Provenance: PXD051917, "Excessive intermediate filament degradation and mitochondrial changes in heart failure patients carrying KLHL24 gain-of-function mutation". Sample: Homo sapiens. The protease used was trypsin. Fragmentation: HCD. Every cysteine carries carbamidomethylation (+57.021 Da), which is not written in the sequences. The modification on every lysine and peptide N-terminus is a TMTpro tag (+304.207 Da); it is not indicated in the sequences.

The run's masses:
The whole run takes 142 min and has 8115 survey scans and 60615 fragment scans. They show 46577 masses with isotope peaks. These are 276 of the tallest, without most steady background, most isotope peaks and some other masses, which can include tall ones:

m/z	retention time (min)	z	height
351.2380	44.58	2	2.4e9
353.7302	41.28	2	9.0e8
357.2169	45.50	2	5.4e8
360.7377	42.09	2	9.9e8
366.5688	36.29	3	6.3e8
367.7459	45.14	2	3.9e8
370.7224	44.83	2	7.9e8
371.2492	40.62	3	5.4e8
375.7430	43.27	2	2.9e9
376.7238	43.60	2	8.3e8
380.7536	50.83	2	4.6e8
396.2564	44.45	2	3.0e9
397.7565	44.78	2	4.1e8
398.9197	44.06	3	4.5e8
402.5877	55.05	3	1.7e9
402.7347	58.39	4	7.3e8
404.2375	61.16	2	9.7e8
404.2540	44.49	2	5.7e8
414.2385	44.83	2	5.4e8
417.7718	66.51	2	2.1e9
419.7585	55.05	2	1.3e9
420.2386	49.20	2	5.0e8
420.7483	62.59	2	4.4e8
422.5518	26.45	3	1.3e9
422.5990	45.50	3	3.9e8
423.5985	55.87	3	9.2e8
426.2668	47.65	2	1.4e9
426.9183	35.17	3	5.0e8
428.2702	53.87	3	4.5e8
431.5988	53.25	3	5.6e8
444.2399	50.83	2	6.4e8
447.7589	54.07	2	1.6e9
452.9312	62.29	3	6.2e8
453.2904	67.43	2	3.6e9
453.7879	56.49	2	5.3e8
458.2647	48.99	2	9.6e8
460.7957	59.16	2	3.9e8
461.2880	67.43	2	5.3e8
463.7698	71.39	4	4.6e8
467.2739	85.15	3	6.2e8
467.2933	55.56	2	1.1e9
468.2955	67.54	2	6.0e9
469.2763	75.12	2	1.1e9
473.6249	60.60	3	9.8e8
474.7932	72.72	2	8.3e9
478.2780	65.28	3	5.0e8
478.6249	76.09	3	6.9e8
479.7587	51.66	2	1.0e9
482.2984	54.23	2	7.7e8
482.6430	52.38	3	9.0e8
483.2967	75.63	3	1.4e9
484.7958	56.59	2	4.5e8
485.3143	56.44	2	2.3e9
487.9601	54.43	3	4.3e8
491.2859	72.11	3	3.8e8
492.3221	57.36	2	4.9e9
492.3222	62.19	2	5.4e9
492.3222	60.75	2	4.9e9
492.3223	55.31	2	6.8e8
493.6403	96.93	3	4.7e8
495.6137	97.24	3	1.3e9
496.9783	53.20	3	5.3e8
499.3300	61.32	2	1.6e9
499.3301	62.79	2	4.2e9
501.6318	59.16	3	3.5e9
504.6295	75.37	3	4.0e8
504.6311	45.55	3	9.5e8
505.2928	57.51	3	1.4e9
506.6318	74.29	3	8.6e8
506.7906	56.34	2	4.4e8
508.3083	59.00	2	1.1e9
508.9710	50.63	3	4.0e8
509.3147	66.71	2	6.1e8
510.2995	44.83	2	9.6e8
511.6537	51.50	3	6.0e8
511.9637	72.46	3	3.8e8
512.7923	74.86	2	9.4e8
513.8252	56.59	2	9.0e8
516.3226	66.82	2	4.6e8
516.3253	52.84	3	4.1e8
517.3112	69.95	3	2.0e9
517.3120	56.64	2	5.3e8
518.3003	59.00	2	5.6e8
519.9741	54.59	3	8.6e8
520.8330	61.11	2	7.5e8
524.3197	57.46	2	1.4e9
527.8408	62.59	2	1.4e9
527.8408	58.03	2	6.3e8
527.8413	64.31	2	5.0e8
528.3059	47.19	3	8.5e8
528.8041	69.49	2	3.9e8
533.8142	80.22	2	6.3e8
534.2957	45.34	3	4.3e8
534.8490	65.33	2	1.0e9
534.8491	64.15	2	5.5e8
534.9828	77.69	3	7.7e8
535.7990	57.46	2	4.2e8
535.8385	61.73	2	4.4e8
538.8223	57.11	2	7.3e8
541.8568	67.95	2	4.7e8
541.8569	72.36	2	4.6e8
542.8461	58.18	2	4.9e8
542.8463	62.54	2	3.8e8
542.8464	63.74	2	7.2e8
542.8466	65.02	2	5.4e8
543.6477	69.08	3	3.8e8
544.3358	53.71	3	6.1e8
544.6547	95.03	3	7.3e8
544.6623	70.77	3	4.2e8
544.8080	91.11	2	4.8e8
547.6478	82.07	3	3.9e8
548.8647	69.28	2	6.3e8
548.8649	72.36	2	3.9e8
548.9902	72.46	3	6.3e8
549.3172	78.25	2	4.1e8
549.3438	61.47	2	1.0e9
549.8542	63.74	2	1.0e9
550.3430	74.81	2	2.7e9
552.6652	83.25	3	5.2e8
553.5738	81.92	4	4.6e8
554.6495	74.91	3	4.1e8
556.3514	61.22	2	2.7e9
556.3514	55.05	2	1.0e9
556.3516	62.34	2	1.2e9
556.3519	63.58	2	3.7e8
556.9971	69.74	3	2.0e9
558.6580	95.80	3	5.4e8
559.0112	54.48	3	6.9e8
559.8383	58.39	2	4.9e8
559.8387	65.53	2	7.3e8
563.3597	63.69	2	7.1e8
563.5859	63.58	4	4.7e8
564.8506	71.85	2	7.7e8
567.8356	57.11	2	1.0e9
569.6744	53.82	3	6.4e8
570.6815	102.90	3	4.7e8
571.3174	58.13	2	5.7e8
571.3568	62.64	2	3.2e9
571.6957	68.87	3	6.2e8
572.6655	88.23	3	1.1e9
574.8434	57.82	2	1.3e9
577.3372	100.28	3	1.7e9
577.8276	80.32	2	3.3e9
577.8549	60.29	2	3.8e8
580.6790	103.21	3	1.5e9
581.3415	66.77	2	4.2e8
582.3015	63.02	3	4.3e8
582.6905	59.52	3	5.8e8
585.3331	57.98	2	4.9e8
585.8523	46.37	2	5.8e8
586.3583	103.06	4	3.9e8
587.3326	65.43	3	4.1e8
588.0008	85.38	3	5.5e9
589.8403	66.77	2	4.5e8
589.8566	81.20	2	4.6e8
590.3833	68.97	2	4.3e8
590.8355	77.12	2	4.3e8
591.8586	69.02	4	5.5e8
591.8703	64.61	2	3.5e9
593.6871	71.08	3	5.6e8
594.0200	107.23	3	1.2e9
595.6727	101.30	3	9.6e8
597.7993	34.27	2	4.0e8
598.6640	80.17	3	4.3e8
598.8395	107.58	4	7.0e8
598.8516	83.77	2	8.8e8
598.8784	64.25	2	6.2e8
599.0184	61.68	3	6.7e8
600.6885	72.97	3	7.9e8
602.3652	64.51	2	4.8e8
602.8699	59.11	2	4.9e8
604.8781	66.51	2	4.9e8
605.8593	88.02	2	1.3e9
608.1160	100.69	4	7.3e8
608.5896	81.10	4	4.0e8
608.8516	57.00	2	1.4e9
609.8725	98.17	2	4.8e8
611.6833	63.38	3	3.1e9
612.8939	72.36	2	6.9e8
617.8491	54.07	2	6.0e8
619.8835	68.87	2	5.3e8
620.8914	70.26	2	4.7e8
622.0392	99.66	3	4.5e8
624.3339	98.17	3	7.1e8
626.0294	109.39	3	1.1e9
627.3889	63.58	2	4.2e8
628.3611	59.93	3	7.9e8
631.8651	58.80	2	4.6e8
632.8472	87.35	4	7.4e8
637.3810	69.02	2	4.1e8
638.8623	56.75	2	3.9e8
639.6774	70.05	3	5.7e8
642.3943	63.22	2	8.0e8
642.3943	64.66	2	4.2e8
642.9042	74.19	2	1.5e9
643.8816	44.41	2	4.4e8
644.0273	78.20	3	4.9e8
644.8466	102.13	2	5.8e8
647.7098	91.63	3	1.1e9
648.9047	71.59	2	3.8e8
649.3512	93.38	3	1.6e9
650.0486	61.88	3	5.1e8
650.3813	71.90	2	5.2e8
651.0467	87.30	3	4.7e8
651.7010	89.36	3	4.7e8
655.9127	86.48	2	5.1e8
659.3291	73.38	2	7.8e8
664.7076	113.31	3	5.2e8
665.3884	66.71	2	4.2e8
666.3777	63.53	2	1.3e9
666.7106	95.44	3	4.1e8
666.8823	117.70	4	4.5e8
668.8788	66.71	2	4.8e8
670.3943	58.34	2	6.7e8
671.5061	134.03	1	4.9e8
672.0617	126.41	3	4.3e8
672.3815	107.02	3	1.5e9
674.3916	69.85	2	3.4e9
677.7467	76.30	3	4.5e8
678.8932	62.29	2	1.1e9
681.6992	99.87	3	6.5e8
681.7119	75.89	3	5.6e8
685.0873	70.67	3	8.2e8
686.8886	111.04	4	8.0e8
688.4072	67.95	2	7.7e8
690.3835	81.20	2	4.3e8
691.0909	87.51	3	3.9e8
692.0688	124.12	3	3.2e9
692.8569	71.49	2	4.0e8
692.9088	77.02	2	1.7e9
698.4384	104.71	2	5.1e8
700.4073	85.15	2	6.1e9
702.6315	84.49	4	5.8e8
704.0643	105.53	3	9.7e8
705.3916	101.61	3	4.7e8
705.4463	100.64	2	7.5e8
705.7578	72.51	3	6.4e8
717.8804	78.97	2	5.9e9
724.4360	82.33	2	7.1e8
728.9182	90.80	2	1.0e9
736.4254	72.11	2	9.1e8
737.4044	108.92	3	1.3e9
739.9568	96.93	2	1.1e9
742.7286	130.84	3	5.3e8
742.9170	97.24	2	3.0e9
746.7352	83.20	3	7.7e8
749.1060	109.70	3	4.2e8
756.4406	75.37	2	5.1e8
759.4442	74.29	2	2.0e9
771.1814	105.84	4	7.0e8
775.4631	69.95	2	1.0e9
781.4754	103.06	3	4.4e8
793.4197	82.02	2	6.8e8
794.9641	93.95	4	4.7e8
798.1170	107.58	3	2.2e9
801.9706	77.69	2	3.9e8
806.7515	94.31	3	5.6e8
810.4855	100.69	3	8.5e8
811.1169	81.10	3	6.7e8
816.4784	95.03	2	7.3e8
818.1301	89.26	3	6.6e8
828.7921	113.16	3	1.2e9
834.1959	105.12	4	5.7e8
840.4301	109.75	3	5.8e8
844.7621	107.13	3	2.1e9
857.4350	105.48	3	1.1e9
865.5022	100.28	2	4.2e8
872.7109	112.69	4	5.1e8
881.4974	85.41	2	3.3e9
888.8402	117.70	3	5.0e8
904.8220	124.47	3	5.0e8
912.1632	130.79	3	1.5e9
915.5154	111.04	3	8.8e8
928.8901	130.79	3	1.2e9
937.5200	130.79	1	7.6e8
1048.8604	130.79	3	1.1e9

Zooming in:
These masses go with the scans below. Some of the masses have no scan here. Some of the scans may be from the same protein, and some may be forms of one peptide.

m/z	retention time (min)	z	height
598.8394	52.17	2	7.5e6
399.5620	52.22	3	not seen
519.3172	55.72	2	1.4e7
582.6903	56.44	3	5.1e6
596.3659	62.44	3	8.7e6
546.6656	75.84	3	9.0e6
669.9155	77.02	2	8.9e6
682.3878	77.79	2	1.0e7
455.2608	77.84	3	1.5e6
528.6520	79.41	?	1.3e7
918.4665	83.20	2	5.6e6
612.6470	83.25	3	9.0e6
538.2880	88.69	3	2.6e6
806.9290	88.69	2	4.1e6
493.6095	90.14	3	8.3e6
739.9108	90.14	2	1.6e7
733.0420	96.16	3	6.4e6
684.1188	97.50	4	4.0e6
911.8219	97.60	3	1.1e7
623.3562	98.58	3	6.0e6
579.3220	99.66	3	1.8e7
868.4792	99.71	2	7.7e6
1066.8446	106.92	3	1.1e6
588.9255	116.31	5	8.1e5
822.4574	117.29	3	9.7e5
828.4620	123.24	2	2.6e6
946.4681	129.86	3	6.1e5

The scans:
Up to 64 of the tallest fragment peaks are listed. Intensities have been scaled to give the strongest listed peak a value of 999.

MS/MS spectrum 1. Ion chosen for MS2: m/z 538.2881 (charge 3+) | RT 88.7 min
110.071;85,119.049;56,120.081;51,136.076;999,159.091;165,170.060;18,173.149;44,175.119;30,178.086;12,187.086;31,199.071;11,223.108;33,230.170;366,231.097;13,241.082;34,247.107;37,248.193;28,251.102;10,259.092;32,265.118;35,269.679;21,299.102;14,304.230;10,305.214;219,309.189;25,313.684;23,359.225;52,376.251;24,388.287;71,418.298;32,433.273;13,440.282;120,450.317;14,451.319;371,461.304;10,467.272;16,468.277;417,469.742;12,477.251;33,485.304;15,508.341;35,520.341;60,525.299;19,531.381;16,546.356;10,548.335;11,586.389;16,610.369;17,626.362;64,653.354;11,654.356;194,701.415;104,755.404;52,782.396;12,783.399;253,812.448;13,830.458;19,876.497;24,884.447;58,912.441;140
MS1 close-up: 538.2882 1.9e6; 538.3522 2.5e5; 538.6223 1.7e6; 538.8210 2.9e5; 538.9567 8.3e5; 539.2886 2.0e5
Hits: {"YWEEYSK": "99%"}
Source protein: Cullin-2 (CUL2, Q13617)
Peaks accounted for: 136.08 (imm(Y)), 159.09 (imm(W)), 223.11 (internal YS-CO), 231.10 (internal EE-CO), 241.08 (internal EE-H2O), 251.10 (internal YS), 259.09 (internal EE), 269.68 (y2(2+)), 305.21 (whole tag), 440.28 (a1), 451.32 (y1), 468.28 (b1), 520.34 (y2-H2O), 626.36 (a2), 654.36 (b2), 701.42 (y3), 755.40 (a3), 783.40 (b3), 812.45 (y4-H2O), 830.46 (y4), 884.45 (a4), 912.44 (b4)

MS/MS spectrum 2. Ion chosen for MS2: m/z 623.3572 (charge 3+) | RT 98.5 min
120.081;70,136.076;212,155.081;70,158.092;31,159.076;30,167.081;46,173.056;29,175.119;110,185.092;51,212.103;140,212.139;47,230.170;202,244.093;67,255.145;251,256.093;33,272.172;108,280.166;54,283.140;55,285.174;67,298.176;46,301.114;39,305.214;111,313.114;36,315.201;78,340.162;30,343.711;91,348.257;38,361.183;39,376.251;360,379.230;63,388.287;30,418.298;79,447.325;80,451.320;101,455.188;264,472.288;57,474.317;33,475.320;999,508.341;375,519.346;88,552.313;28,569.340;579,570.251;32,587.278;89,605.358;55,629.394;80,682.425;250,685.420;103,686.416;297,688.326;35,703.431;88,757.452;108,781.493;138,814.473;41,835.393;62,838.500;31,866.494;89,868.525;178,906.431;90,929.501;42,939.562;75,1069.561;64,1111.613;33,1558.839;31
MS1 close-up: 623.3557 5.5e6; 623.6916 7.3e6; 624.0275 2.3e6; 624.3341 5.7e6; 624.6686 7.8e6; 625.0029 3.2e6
Hits: {"AVPGGAGDASVLPSLPR": "99%"}
Source protein: Regulator of microtubule dynamics protein 3 (RMDN3, Q96TC7)
Peaks accounted for: 155.08 (internal PG), 158.09 (y1-NH3), 159.08 (internal AS), 167.08 (internal PS-H2O), 173.06 (internal GD), 175.12 (y1), 185.09 (internal PS), 212.10 (internal PGG), 244.09 (internal AGD), 255.15 (y2-NH3), 272.17 (y2), 280.17 (internal LPS-H2O), 283.14 (internal PGGA), 285.17 (y5(2+)), 298.18 (internal LPS), 301.11 (internal GAGD), 305.21 (whole tag), 340.16 (internal PGGAG), 348.26 (a1), 376.25 (b1), 447.33 (a2), 455.19 (internal PGGAGD), 472.29 (y4), 475.32 (b2), 552.31 (y5-NH3), 569.34 (y5), 629.39 (b4), 682.43 (y6), 686.42 (b5), 757.45 (b6), 781.49 (y7), 814.47 (b7), 868.53 (y8), 929.50 (b8), 939.56 (y9), 1069.56 (b10-H2O), 1111.61 (y11)
Probable co-eluting peptide: ITPSYVAFTPEGER [z=3] - 361.18 (y3), 519.35 (b2), 587.28 (y5), 688.33 (y6), 703.43 (b4), 835.39 (y7), 866.49 (b5), 906.43 (y8)

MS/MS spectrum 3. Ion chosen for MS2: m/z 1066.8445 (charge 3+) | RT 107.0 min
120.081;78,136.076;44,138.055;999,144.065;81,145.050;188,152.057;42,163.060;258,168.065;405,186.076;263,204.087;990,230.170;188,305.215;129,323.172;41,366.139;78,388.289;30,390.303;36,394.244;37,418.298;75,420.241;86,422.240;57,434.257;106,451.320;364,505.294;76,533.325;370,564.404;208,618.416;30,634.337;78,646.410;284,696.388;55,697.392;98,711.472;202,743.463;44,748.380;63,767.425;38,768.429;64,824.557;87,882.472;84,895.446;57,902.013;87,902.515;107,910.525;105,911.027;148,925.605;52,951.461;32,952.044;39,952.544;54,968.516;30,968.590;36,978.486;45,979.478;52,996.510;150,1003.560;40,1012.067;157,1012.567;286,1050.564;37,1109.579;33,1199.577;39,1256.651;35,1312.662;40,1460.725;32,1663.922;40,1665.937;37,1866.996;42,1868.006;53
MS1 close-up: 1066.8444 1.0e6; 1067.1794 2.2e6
Hits: {"EAEN[+1378.4757]FTLFIK": "90%"}
Source protein: P2X purinoceptor 1 (P2RX1, P51575) (or a close relative)
Peaks accounted for: 120.08 (imm(F)), 138.06 (oxonium HexNAc fragment), 144.07 (oxonium HexNAc fragment), 168.07 (oxonium HexNAc-2H2O), 186.08 (oxonium HexNAc-H2O), 204.09 (oxonium HexNAc), 305.22 (whole tag), 366.14 (oxonium HexHexNAc), 434.26 (b1), 451.32 (y1), 505.29 (b2), 564.40 (y2), 634.34 (b3), 711.47 (y3), 748.38 (b4), 824.56 (y4), 895.45 (b5), 910.53 (Y0(2+)), 911.03 (Y0(2+) iso1), 925.61 (y5), 978.49 (b6-H2O), 979.48 (b6-NH3), 1012.07 (Y1(2+)), 1012.57 (Y1(2+) iso1), 1109.58 (b7), 1256.65 (b8)

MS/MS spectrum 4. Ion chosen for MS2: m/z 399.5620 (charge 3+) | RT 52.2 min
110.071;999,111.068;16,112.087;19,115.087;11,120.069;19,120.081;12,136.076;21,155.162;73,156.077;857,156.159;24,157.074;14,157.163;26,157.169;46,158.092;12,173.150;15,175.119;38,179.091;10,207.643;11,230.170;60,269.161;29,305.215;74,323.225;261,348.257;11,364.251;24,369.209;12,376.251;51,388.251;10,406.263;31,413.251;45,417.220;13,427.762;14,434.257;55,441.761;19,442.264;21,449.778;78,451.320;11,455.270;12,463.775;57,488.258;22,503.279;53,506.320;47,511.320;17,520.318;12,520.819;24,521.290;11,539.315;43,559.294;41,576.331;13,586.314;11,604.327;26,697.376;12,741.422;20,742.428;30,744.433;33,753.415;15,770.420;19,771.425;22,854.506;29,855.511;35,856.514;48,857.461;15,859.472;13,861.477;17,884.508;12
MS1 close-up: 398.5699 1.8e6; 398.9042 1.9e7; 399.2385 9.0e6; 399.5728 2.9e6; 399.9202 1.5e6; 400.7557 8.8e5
Hits: {"AYVAANQR": "90%"}
Source protein: UPF0449 protein C19orf25 (C19orf25, Q9UFG5)
Peaks accounted for: 112.09 (imm(R-NH3)), 136.08 (imm(Y)), 158.09 (y1-NH3), 175.12 (y1), 305.22 (whole tag), 348.26 (a1), 376.25 (b1), 417.22 (y3), 488.26 (y4), 511.32 (a2), 539.32 (b2), 559.29 (y5)

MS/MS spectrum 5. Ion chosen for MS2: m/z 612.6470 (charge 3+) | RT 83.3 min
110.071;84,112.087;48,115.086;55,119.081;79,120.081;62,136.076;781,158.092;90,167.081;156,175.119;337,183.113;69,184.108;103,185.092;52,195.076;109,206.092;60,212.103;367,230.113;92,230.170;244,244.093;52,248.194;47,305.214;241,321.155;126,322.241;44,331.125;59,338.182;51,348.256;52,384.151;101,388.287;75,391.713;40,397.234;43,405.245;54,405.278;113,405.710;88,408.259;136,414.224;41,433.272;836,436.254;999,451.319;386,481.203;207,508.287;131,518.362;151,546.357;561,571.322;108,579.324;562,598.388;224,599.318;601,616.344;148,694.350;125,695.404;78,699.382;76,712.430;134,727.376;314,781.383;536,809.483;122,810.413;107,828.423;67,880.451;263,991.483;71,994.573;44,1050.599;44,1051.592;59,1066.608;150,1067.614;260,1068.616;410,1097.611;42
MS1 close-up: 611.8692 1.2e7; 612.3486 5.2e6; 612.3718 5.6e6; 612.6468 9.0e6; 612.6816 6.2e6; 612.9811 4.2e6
Hits: {"MYQTQVSDAGLYR": "99%"}
Source protein: Prostaglandin F2 receptor negative regulator (PTGFRN, Q9P2B2)
Peaks accounted for: 112.09 (imm(R-NH3)), 136.08 (imm(Y)), 158.09 (y1-NH3), 175.12 (y1), 212.10 (internal QT-H2O), 230.11 (internal QT), 244.09 (internal DAG), 305.21 (whole tag), 321.16 (y2-NH3), 331.13 (internal SDAG), 338.18 (y2), 408.26 (a1), 436.25 (b1), 508.29 (y4), 571.32 (a2), 579.32 (y5), 599.32 (b2), 694.35 (y6), 699.38 (a3), 727.38 (b3), 781.38 (y7), 810.41 (b4-H2O), 828.42 (b4), 880.45 (y8), 991.48 (y9-NH3)

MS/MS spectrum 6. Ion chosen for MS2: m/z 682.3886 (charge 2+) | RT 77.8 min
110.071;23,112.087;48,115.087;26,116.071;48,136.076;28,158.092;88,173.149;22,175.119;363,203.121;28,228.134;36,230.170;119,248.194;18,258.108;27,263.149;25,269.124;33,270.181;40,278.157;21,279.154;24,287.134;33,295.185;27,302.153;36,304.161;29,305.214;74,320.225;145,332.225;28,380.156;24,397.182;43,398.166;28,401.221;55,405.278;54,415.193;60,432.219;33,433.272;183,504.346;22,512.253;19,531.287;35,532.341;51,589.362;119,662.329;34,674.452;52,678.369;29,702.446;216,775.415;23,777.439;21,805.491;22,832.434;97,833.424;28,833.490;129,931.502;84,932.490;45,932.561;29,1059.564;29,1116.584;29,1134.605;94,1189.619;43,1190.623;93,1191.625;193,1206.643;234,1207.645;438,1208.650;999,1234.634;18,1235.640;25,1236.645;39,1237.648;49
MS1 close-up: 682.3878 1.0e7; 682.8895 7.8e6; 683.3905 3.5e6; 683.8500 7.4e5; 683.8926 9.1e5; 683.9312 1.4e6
Hits: {"QVGLMVQER": "99%"}
Source protein: Alpha-aminoadipic semialdehyde dehydrogenase (ALDH7A1, P49419)
Peaks accounted for: 112.09 (imm(R-NH3)), 158.09 (y1-NH3), 175.12 (y1), 270.18 (internal VGL), 287.13 (y2-NH3), 302.15 (internal GLM), 304.16 (y2), 305.21 (whole tag), 401.22 (internal VGLM), 405.28 (a1), 415.19 (y3-NH3), 432.22 (y3), 433.27 (b1), 504.35 (a2), 531.29 (y4), 532.34 (b2), 589.36 (b3), 662.33 (y5), 674.45 (a4), 702.45 (b4), 775.42 (y6), 805.49 (a5), 832.43 (y7), 833.49 (b5), 931.50 (y8), 932.56 (b6)

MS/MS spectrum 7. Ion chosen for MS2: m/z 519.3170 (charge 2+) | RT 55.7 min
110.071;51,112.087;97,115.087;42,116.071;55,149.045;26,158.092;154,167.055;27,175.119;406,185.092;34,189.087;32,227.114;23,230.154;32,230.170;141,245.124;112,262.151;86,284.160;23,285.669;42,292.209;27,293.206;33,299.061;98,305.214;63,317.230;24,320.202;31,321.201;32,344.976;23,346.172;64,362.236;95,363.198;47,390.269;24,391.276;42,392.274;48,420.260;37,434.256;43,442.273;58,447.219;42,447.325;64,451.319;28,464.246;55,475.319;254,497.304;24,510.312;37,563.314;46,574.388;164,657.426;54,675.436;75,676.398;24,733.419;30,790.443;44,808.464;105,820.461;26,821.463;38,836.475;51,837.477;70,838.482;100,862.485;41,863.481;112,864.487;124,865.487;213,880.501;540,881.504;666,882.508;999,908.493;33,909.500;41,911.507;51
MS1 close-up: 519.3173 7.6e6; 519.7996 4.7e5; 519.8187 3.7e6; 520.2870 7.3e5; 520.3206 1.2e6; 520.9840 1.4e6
Hits: {"GIVTTSR": "95%"}
Source protein: Prostaglandin F2 receptor negative regulator (PTGFRN, Q9P2B2)
Peaks accounted for: 112.09 (imm(R-NH3)), 158.09 (y1-NH3), 175.12 (y1), 245.12 (y2-NH3), 262.15 (y2), 305.21 (whole tag), 346.17 (y3-NH3), 362.24 (b1), 363.20 (y3), 447.22 (y4-NH3), 447.33 (a2), 464.25 (y4), 475.32 (b2), 510.31 (prec-H2O(2+)), 563.31 (y5), 574.39 (b3), 657.43 (b4-H2O), 675.44 (b4), 676.40 (y6)

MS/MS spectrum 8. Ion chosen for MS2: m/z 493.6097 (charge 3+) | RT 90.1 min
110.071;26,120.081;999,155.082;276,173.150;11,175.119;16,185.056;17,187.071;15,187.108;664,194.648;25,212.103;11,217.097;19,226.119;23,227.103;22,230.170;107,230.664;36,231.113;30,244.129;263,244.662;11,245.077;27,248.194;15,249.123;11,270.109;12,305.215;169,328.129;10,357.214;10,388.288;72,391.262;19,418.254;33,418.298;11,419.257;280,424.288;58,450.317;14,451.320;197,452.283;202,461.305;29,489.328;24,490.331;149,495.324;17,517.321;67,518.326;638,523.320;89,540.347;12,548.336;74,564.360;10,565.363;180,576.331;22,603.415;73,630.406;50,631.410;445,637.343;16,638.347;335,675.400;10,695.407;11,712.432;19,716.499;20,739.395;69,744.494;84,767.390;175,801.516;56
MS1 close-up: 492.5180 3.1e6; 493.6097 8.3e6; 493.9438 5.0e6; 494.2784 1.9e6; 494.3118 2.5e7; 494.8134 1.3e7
Hits: {"FADEFNK": "99%"}
Source protein: Serine hydrolase BPHL (BPHL, Q86WA6)
Peaks accounted for: 120.08 (imm(F)), 305.22 (whole tag), 424.29 (a1), 451.32 (y1), 452.28 (b1), 495.32 (a2), 523.32 (b2), 548.34 (y2-NH3), 565.36 (y2), 638.35 (b3), 695.41 (y3-NH3), 712.43 (y3), 739.40 (a4), 767.39 (b4)

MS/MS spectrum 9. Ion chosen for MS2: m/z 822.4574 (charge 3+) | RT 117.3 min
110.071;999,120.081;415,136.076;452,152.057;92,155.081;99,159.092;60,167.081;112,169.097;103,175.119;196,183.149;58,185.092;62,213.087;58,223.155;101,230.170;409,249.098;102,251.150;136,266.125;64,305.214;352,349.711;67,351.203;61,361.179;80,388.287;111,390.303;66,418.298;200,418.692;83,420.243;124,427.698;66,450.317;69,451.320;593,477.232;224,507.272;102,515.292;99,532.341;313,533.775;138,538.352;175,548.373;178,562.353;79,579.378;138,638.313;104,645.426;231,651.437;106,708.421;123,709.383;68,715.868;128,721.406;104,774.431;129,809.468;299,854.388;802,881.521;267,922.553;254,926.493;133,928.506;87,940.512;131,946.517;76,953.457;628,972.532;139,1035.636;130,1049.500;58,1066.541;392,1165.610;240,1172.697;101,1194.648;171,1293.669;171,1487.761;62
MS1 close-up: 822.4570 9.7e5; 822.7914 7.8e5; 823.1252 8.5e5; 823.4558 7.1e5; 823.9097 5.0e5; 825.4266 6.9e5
Hits: {"DSMTDVIVQHLITEQK": "99%"}
Source protein: Intraflagellar transport protein 122 homolog (IFT122, Q9HBG6)
Peaks accounted for: 110.07 (imm(H)), 223.16 (internal HL-CO), 251.15 (internal HL), 266.13 (internal QH), 305.21 (whole tag), 420.24 (b1), 451.32 (y1), 507.27 (b2), 562.35 (y2-NH3), 579.38 (y2), 638.31 (b3), 708.42 (y3), 715.87 (b10(2+)), 809.47 (y4), 854.39 (b5), 922.55 (y5), 953.46 (b6), 1035.64 (y6), 1066.54 (b7), 1165.61 (b8), 1172.70 (y7), 1293.67 (b9)

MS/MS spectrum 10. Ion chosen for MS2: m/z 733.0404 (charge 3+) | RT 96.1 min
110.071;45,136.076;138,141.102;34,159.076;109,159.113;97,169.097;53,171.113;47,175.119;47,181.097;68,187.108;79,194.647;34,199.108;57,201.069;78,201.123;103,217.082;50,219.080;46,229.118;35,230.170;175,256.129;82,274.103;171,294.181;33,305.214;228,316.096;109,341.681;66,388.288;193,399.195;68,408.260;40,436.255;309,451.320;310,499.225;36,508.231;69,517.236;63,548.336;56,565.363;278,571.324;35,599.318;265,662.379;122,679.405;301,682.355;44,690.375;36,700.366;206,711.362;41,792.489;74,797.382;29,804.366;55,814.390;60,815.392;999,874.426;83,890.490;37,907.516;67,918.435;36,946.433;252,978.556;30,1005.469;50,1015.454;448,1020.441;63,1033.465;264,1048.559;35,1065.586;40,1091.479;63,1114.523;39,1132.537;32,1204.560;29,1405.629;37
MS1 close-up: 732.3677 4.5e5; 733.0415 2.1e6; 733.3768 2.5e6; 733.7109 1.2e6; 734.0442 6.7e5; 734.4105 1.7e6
Hits: {"MYTDMSVSADLNNK": "99%"}
Source protein: Cullin-2 (CUL2, Q13617)
Peaks accounted for: 136.08 (imm(Y)), 159.08 (internal SA), 159.11 (internal SV-CO), 169.10 (internal SV-H2O), 187.11 (internal SV), 201.07 (internal MS-H2O), 201.12 (internal DL-CO), 217.08 (internal TD), 219.08 (internal MS), 229.12 (internal DL), 274.10 (internal SAD), 305.21 (whole tag), 408.26 (a1), 436.26 (b1), 451.32 (y1), 548.34 (y2-NH3), 565.36 (y2), 571.32 (a2), 599.32 (b2), 662.38 (y3-NH3), 679.41 (y3), 682.36 (b3-H2O), 700.37 (b3), 792.49 (y4), 797.38 (b4-H2O), 815.39 (b4), 890.49 (y5-NH3), 907.52 (y5), 918.44 (a5), 946.43 (b5), 978.56 (y6), 1005.47 (a6), 1015.45 (b6-H2O), 1033.47 (b6), 1048.56 (y7-NH3), 1065.59 (y7), 1114.52 (b7-H2O), 1132.54 (b7), 1405.63 (b10)

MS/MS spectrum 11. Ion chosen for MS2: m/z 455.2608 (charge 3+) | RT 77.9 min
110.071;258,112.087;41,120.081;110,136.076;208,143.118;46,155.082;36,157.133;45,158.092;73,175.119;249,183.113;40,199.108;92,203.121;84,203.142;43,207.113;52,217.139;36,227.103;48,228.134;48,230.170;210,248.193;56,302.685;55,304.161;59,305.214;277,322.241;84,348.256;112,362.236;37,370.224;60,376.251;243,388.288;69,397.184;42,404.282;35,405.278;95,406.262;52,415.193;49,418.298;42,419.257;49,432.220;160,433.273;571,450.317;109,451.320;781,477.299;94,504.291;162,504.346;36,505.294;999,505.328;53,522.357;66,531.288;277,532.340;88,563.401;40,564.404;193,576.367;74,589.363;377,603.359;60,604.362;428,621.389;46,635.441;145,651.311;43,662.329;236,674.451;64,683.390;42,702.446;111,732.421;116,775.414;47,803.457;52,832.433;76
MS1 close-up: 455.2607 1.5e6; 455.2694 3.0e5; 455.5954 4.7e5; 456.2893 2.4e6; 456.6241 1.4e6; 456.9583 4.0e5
Same neutral mass as scan 6, at another charge and at about the same time. Recurring here: that scan's b4, y1, y2, y3, y4, y5, y6 and y7.
Hits: {"QVGLMVQER": "99%"}
Source protein: Alpha-aminoadipic semialdehyde dehydrogenase (ALDH7A1, P49419)
Peaks accounted for: 112.09 (imm(R-NH3)), 158.09 (y1-NH3), 175.12 (y1), 304.16 (y2), 305.21 (whole tag), 405.28 (a1), 415.19 (y3-NH3), 432.22 (y3), 433.27 (b1), 504.35 (a2), 531.29 (y4), 532.34 (b2), 589.36 (b3), 662.33 (y5), 674.45 (a4), 702.45 (b4), 775.41 (y6), 832.43 (y7)

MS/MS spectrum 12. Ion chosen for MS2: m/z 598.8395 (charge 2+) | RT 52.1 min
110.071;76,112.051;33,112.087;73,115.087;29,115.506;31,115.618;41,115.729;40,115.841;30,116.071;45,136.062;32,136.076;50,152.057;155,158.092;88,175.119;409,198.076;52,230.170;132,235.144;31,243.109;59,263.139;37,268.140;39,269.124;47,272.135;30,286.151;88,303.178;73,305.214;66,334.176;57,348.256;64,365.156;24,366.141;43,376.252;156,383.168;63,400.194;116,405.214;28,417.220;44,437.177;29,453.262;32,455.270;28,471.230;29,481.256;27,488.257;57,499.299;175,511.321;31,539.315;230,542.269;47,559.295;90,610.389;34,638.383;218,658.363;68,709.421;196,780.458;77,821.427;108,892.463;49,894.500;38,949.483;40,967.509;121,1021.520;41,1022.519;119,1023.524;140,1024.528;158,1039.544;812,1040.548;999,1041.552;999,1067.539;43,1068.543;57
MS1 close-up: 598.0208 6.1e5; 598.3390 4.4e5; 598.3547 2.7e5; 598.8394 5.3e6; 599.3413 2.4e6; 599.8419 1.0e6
Same neutral mass as scan 4, at another charge and at about the same time. Recurring here: scan 4's b1, b2, y1, y3, y4 and y5.
Hits: {"AYVAANQR": "99%"}
Source protein: UPF0449 protein C19orf25 (C19orf25, Q9UFG5)
Peaks accounted for: 112.09 (imm(R-NH3)), 136.08 (imm(Y)), 158.09 (y1-NH3), 175.12 (y1), 286.15 (y2-NH3), 303.18 (y2), 305.21 (whole tag), 334.18 (internal YVA), 348.26 (a1), 376.25 (b1), 400.19 (y3-NH3), 405.21 (internal YVAA), 417.22 (y3), 471.23 (y4-NH3), 488.26 (y4), 511.32 (a2), 539.32 (b2), 542.27 (y5-NH3), 559.30 (y5), 610.39 (a3), 638.38 (b3), 658.36 (y6), 709.42 (b4), 780.46 (b5), 821.43 (y7), 894.50 (b6)

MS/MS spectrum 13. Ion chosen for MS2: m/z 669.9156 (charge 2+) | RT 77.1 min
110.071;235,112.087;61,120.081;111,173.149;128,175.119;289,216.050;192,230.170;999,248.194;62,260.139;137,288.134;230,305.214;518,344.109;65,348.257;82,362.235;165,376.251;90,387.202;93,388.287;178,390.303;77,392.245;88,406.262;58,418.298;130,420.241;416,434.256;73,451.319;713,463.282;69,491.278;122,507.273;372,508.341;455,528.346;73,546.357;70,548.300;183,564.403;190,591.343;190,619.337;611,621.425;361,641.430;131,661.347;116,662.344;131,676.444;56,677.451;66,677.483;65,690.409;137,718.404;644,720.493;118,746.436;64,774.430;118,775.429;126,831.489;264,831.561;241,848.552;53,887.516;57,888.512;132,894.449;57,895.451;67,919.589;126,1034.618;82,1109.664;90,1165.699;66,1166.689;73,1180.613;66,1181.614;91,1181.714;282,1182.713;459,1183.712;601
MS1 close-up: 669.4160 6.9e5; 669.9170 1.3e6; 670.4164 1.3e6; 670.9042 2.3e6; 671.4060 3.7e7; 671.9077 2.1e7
Hits: {"DANLGLK": "45%"}
Source protein: Solute carrier family 25 member 48 (SLC25A48, Q6ZT89), if the peptide is right
Peaks accounted for: 305.21 (whole tag), 392.25 (a1), 420.24 (b1), 451.32 (y1), 463.28 (a2), 491.28 (b2), 564.40 (y2), 621.43 (y3), 690.41 (a4), 718.40 (b4), 775.43 (b5), 848.55 (y5), 888.51 (b6), 919.59 (y6)

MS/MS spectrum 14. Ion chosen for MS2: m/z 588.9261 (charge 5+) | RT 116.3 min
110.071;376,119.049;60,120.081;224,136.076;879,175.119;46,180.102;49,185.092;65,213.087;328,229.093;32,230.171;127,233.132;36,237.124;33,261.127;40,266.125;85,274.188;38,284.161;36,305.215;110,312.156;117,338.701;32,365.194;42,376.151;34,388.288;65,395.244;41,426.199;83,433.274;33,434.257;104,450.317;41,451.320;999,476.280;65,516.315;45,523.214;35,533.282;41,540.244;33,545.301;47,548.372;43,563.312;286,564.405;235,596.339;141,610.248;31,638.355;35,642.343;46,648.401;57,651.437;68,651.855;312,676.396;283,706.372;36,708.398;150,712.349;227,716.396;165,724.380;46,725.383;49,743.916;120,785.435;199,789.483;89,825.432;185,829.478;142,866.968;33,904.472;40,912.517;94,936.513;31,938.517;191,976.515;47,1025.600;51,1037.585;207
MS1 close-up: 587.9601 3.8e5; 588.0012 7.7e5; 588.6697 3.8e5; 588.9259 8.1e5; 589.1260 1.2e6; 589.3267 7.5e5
Hits: {"EYDLIVHQLATYPDVNNSIK": "99%"}
Source protein: Vacuolar protein sorting-associated protein 26A (VPS26A, O75436)
Peaks accounted for: 110.07 (imm(H)), 136.08 (imm(Y)), 185.09 (internal PD-CO), 213.09 (internal PD), 229.09 (internal NN), 266.13 (internal HQ), 305.22 (whole tag), 312.16 (internal PDV), 365.19 (internal VHQ), 376.15 (internal YPD), 426.20 (internal PDVN), 434.26 (b1), 451.32 (y1), 540.24 (internal PDVNN), 564.41 (y2), 651.44 (y3), 651.86 (b8(2+)), 708.40 (b9(2+)), 712.35 (b3), 743.92 (b10(2+)), 785.44 (b11-H2O(2+)), 825.43 (b4), 866.97 (b12-H2O(2+)), 938.52 (b5), 1037.59 (b6)

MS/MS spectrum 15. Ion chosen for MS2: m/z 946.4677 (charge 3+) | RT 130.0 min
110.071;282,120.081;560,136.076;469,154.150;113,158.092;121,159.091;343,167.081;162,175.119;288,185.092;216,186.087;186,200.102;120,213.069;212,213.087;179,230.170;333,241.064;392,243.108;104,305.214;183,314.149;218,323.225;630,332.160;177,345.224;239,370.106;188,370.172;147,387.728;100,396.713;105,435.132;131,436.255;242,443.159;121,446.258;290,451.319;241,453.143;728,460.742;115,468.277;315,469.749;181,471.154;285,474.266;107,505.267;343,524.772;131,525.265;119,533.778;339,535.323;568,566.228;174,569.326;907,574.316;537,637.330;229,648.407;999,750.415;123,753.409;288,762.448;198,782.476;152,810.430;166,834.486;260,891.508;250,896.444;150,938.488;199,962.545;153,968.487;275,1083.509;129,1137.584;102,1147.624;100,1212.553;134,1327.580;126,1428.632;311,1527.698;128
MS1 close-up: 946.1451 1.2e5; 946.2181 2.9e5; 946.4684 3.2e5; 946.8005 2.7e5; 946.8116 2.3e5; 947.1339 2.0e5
Hits: {"MVIWGANAYVTDEDSMIYEGIR": "99%"}
Source protein: Serine hydrolase BPHL (BPHL, Q86WA6)
Peaks accounted for: 136.08 (imm(Y)), 158.09 (y1-NH3), 159.09 (imm(W)), 175.12 (y1), 243.11 (internal GAN), 305.21 (whole tag), 345.22 (y3), 436.26 (b1), 474.27 (y4), 535.32 (b2), 637.33 (y5), 648.41 (b3), 750.42 (y6), 834.49 (b4), 891.51 (b5), 962.55 (b6), 968.49 (y8), 1083.51 (y9), 1147.62 (b8), 1212.55 (y10), 1327.58 (y11), 1428.63 (y12), 1527.70 (y13)

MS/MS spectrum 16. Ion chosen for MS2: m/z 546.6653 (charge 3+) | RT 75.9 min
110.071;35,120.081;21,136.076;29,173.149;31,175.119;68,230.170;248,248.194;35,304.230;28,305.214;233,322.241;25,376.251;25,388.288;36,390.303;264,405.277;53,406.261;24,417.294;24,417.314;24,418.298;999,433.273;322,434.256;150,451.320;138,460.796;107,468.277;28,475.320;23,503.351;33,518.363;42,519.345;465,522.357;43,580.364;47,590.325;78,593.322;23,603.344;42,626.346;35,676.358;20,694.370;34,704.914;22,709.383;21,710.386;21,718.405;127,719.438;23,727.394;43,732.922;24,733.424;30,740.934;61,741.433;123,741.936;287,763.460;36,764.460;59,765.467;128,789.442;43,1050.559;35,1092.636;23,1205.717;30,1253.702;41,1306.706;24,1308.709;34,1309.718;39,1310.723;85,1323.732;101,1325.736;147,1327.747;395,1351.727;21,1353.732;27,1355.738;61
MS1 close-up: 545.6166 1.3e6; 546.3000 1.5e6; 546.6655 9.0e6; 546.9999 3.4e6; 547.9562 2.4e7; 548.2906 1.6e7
Hits: {"QIGDALREK": "99%"}
Source protein: Alpha-aminoadipic semialdehyde dehydrogenase (ALDH7A1, P49419)
Peaks accounted for: 305.21 (whole tag), 405.28 (a1), 433.27 (b1), 451.32 (y1), 460.80 (y5(2+)), 518.36 (a2), 580.36 (y2), 718.41 (b4), 719.44 (y3-NH3), 789.44 (b5), 1092.64 (y7), 1205.72 (y8)

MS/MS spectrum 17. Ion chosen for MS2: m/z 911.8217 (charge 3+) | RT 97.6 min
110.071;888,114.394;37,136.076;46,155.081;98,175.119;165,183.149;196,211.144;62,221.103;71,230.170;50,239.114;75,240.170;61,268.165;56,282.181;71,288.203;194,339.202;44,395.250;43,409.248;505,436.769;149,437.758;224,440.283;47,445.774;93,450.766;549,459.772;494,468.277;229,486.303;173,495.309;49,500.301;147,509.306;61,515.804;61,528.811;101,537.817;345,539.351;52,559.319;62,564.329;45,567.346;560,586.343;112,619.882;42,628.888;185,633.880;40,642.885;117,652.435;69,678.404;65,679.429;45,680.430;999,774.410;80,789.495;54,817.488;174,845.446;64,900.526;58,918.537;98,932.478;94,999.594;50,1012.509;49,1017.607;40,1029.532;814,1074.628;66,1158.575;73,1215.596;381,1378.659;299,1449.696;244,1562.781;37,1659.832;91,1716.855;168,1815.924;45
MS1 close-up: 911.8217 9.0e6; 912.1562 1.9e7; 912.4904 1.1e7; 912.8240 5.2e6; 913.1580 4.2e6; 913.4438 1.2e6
Hits: {"YVIHTVGPIAYGEPSASQAAELR": "99%"}
Source protein: ADP-ribose glycohydrolase MACROD1 (MACROD1, Q9BQ69)
Peaks accounted for: 110.07 (imm(H)), 136.08 (imm(Y)), 155.08 (internal GP), 175.12 (y1), 183.15 (internal PI-CO), 211.14 (internal PI), 221.10 (internal HT-H2O), 239.11 (internal HT), 268.17 (internal GPI), 282.18 (internal PIA), 288.20 (y2), 339.20 (internal GPIA), 409.25 (b4(2+)), 440.28 (a1), 450.77 (b5-H2O(2+)), 459.77 (b5(2+)), 468.28 (b1), 500.30 (b6-H2O(2+)), 509.31 (b6(2+)), 528.81 (b7-H2O(2+)), 537.82 (b7(2+)), 539.35 (a2), 559.32 (y5), 567.35 (b2), 586.34 (b8(2+)), 633.88 (b9-H2O(2+)), 642.89 (b9(2+)), 652.44 (a3), 678.40 (b10(2+)), 680.43 (b3), 774.41 (y7), 789.50 (a4), 817.49 (b4), 845.45 (y8), 900.53 (b5-H2O), 918.54 (b5), 932.48 (y9), 999.59 (b6-H2O), 1012.51 (y10-NH3), 1017.61 (b6), 1029.53 (y10), 1074.63 (b7), 1158.58 (y11), 1215.60 (y12), 1378.66 (y13), 1449.70 (y14), 1562.78 (y15), 1659.83 (y16), 1716.86 (y17), 1815.92 (y18)

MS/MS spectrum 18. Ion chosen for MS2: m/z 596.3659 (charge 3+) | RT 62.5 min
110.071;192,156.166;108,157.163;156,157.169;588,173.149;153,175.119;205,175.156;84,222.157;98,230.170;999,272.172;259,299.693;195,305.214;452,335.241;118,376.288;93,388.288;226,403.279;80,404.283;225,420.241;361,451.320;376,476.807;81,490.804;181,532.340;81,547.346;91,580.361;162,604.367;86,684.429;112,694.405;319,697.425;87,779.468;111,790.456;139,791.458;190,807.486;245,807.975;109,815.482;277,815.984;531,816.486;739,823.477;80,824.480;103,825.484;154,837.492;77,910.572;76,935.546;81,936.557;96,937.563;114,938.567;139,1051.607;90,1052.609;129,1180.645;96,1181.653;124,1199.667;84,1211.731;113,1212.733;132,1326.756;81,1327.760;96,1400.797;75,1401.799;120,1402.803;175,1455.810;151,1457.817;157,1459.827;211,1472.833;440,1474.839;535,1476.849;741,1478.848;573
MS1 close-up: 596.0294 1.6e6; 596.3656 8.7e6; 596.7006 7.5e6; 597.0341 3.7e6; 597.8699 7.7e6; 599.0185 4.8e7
Hits: {"DKQLNEK": "99%"}
Source protein: ADP-ribose glycohydrolase MACROD1 (MACROD1, Q9BQ69)
Peaks accounted for: 305.21 (whole tag), 420.24 (b1), 451.32 (y1), 490.80 (b3(2+)), 547.35 (b4(2+)), 580.36 (y2), 604.37 (b5(2+)), 684.43 (y6(2+)), 694.41 (y3), 790.46 (y4-NH3), 807.49 (y4), 935.55 (y5), 936.56 (y5 iso1), 937.56 (y5 iso2)

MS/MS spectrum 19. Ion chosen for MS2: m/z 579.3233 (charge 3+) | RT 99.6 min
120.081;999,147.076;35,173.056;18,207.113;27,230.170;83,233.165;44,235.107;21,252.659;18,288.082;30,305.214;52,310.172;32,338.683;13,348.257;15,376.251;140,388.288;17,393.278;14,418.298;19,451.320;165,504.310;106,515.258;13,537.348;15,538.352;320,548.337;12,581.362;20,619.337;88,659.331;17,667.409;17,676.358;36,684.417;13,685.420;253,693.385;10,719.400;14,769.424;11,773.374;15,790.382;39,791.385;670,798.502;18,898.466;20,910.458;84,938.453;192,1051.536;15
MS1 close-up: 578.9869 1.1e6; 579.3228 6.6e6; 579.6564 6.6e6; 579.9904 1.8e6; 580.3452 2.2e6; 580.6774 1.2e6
Hits: {"AQDGDFIFSK": "99%"}
Source protein: Prostaglandin F2 receptor negative regulator (PTGFRN, Q9P2B2)
Peaks accounted for: 120.08 (imm(F)), 173.06 (internal DG), 207.11 (internal FS-CO), 235.11 (internal FS), 288.08 (internal DGD), 305.21 (whole tag), 348.26 (a1), 376.25 (b1), 451.32 (y1), 504.31 (b2), 538.35 (y2), 619.34 (b3), 659.33 (b4-NH3), 667.41 (y3-H2O), 676.36 (b4), 685.42 (y3), 773.37 (b5-H2O), 791.39 (b5), 798.50 (y4), 910.46 (a6), 938.45 (b6), 1051.54 (b7)

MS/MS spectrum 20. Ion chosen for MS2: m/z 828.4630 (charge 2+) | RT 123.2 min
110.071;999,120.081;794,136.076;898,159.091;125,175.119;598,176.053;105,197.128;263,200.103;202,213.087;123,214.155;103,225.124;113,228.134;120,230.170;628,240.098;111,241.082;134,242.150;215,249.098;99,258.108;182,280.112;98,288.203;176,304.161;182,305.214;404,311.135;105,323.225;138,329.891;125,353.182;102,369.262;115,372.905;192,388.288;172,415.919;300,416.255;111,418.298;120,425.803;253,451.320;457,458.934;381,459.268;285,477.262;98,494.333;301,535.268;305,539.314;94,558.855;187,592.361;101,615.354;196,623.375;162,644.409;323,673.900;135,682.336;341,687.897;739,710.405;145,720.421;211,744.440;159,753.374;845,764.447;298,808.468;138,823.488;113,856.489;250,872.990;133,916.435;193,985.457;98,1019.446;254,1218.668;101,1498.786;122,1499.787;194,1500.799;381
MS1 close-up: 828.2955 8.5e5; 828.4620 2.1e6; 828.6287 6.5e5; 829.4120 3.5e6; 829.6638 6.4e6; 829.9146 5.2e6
Hits: {"YLELISSIEER": "90%"}
Source protein: Intraflagellar transport protein 122 homolog (IFT122, Q9HBG6)
Peaks accounted for: 136.08 (imm(Y)), 175.12 (y1), 304.16 (y2), 305.21 (whole tag), 710.41 (b3), 823.49 (b4)

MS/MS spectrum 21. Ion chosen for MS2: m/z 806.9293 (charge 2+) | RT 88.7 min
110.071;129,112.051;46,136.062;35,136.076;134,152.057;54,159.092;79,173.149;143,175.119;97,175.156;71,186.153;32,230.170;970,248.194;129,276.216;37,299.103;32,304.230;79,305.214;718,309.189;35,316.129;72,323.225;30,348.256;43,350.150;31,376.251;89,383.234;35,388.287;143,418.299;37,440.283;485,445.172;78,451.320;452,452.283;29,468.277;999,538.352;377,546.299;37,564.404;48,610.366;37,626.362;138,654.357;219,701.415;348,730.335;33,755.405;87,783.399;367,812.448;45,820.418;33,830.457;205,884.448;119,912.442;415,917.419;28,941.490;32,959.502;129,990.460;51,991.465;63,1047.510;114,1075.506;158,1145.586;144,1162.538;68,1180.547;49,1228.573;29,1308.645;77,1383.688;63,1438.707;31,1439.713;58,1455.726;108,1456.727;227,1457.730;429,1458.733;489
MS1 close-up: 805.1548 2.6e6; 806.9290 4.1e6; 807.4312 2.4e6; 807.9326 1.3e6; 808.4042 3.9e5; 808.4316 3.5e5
Same neutral mass as scan 1, at another charge and at about the same time. The peaks in common include that scan's b1, b2, b3, b4, y1, y3 and y4.
Hits: {"YWEEYSK": "99%"}
Source protein: Cullin-2 (CUL2, Q13617)
Peaks accounted for: 136.08 (imm(Y)), 159.09 (imm(W)), 305.21 (whole tag), 316.13 (internal WE), 440.28 (a1), 445.17 (internal WEE), 451.32 (y1), 468.28 (b1), 538.35 (y2), 626.36 (a2), 654.36 (b2), 701.42 (y3), 755.41 (a3), 783.40 (b3), 812.45 (y4-H2O), 830.46 (y4), 884.45 (a4), 912.44 (b4), 941.49 (y5-H2O), 959.50 (y5), 1047.51 (a5), 1075.51 (b5), 1145.59 (y6), 1162.54 (b6)

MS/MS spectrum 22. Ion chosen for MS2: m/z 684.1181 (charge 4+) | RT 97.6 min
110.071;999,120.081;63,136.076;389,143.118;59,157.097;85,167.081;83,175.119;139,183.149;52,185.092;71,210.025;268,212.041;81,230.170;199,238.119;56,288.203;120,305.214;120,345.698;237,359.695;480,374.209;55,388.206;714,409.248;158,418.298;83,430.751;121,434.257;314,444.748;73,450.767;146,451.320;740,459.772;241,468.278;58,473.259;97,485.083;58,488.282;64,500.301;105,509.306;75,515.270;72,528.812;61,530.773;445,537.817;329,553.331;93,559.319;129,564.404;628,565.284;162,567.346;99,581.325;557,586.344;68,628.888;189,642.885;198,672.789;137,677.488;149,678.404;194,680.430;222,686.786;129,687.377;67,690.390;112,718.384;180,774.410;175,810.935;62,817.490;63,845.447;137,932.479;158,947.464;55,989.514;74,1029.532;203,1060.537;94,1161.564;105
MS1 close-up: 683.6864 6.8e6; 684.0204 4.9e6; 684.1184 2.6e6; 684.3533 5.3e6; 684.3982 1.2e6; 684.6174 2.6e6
Same neutral mass as scan 17, in a different charge state and at about the same time. Shared peaks include that scan's b10(2+), y1, y2, y5, y7, y8, y9 and y10.
Hits: {"YVIHTVGPIAYGEPSASQAAELR": "99%"}
Source protein: ADP-ribose glycohydrolase MACROD1 (MACROD1, Q9BQ69)
Peaks accounted for: 110.07 (imm(H)), 136.08 (imm(Y)), 175.12 (y1), 288.20 (y2), 305.21 (whole tag), 409.25 (b4(2+)), 450.77 (b5-H2O(2+)), 459.77 (b5(2+)), 468.28 (b1), 488.28 (y4), 500.30 (b6-H2O(2+)), 509.31 (b6(2+)), 515.27 (y10(2+)), 528.81 (b7-H2O(2+)), 537.82 (b7(2+)), 559.32 (y5), 567.35 (b2), 586.34 (b8(2+)), 642.89 (b9(2+)), 678.40 (b10(2+)), 680.43 (b3), 687.38 (y6), 774.41 (y7), 817.49 (b4), 845.45 (y8), 932.48 (y9), 1029.53 (y10)

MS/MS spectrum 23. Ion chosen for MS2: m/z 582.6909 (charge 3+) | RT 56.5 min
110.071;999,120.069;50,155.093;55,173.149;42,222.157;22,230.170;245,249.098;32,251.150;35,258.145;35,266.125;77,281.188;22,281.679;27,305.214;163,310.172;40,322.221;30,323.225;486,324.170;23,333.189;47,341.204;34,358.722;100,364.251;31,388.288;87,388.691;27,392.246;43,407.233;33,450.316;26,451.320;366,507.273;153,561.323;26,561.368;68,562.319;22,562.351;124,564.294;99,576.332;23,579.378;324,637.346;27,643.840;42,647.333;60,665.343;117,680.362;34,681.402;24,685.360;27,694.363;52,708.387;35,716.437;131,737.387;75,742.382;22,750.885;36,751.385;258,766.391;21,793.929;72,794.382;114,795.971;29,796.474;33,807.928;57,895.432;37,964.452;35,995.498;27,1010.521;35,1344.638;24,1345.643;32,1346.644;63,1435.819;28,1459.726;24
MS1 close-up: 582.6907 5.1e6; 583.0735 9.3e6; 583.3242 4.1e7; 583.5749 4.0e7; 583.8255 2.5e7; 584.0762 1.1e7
Hits: none found

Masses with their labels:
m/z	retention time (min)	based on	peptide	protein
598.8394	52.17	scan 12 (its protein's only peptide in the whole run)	AYVAANQR	C19orf25 (rests on one peptide)
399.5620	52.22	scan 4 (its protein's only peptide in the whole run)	AYVAANQR	C19orf25 (rests on one peptide)
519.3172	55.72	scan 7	GIVTTSR	PTGFRN
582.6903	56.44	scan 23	unknown	-
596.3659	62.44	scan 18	DKQLNEK	MACROD1
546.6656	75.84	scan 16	QIGDALREK	ALDH7A1
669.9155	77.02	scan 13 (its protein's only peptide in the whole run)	DANLGLK (only a guess)	SLC25A48, if the peptide is right (rests on one peptide)
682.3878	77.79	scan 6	QVGLMVQER	ALDH7A1
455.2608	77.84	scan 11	QVGLMVQER	ALDH7A1
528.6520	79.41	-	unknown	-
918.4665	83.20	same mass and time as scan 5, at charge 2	MYQTQVSDAGLYR	PTGFRN
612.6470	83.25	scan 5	MYQTQVSDAGLYR	PTGFRN
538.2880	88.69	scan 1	YWEEYSK	CUL2
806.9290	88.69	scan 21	YWEEYSK	CUL2
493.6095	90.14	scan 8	FADEFNK	BPHL
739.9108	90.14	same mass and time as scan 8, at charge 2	FADEFNK	BPHL
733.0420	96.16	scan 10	MYTDMSVSADLNNK	CUL2
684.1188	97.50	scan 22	YVIHTVGPIAYGEPSASQAAELR	MACROD1
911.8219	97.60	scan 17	YVIHTVGPIAYGEPSASQAAELR	MACROD1
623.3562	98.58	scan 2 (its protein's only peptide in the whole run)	AVPGGAGDASVLPSLPR	RMDN3 (rests on one peptide)
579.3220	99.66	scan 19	AQDGDFIFSK	PTGFRN
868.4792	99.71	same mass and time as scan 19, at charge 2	AQDGDFIFSK	PTGFRN
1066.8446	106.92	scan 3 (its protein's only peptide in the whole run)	EAEN[+1378.4757]FTLFIK	P2RX1 (or a close relative) (rests on one peptide)
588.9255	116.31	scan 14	EYDLIVHQLATYPDVNNSIK	VPS26A
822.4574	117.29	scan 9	DSMTDVIVQHLITEQK	IFT122
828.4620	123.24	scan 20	YLELISSIEER	IFT122
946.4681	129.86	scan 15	MVIWGANAYVTDEDSMIYEGIR	BPHL

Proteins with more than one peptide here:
- Scans 1, 10 and 21: 2 peptides of Cullin-2 (CUL2, Q13617). These scans cover residues 90-96 and 476-489 of its 745 residues.
- Scans 5, 7 and 19: 3 peptides of Prostaglandin F2 receptor negative regulator (PTGFRN, Q9P2B2). These scans cover residues 483-492, 642-654 and 753-759 of its 879 residues.
- Scans 6, 11 and 16: 2 peptides of Alpha-aminoadipic semialdehyde dehydrogenase (ALDH7A1, P49419). These scans cover residues 116-124 and 281-289 of its 539 residues.
- Scans 8 and 15: 2 peptides of Serine hydrolase BPHL (BPHL, Q86WA6). These scans cover residues 159-180 and 278-284 of its 291 residues.
- Scans 9 and 20: 2 peptides of Intraflagellar transport protein 122 homolog (IFT122, Q9HBG6). These scans cover residues 367-382 and 674-684 of its 1241 residues.
- Scans 17, 18 and 22: 2 peptides of ADP-ribose glycohydrolase MACROD1 (MACROD1, Q9BQ69). These scans cover residues 147-153 and 222-244 of its 325 residues.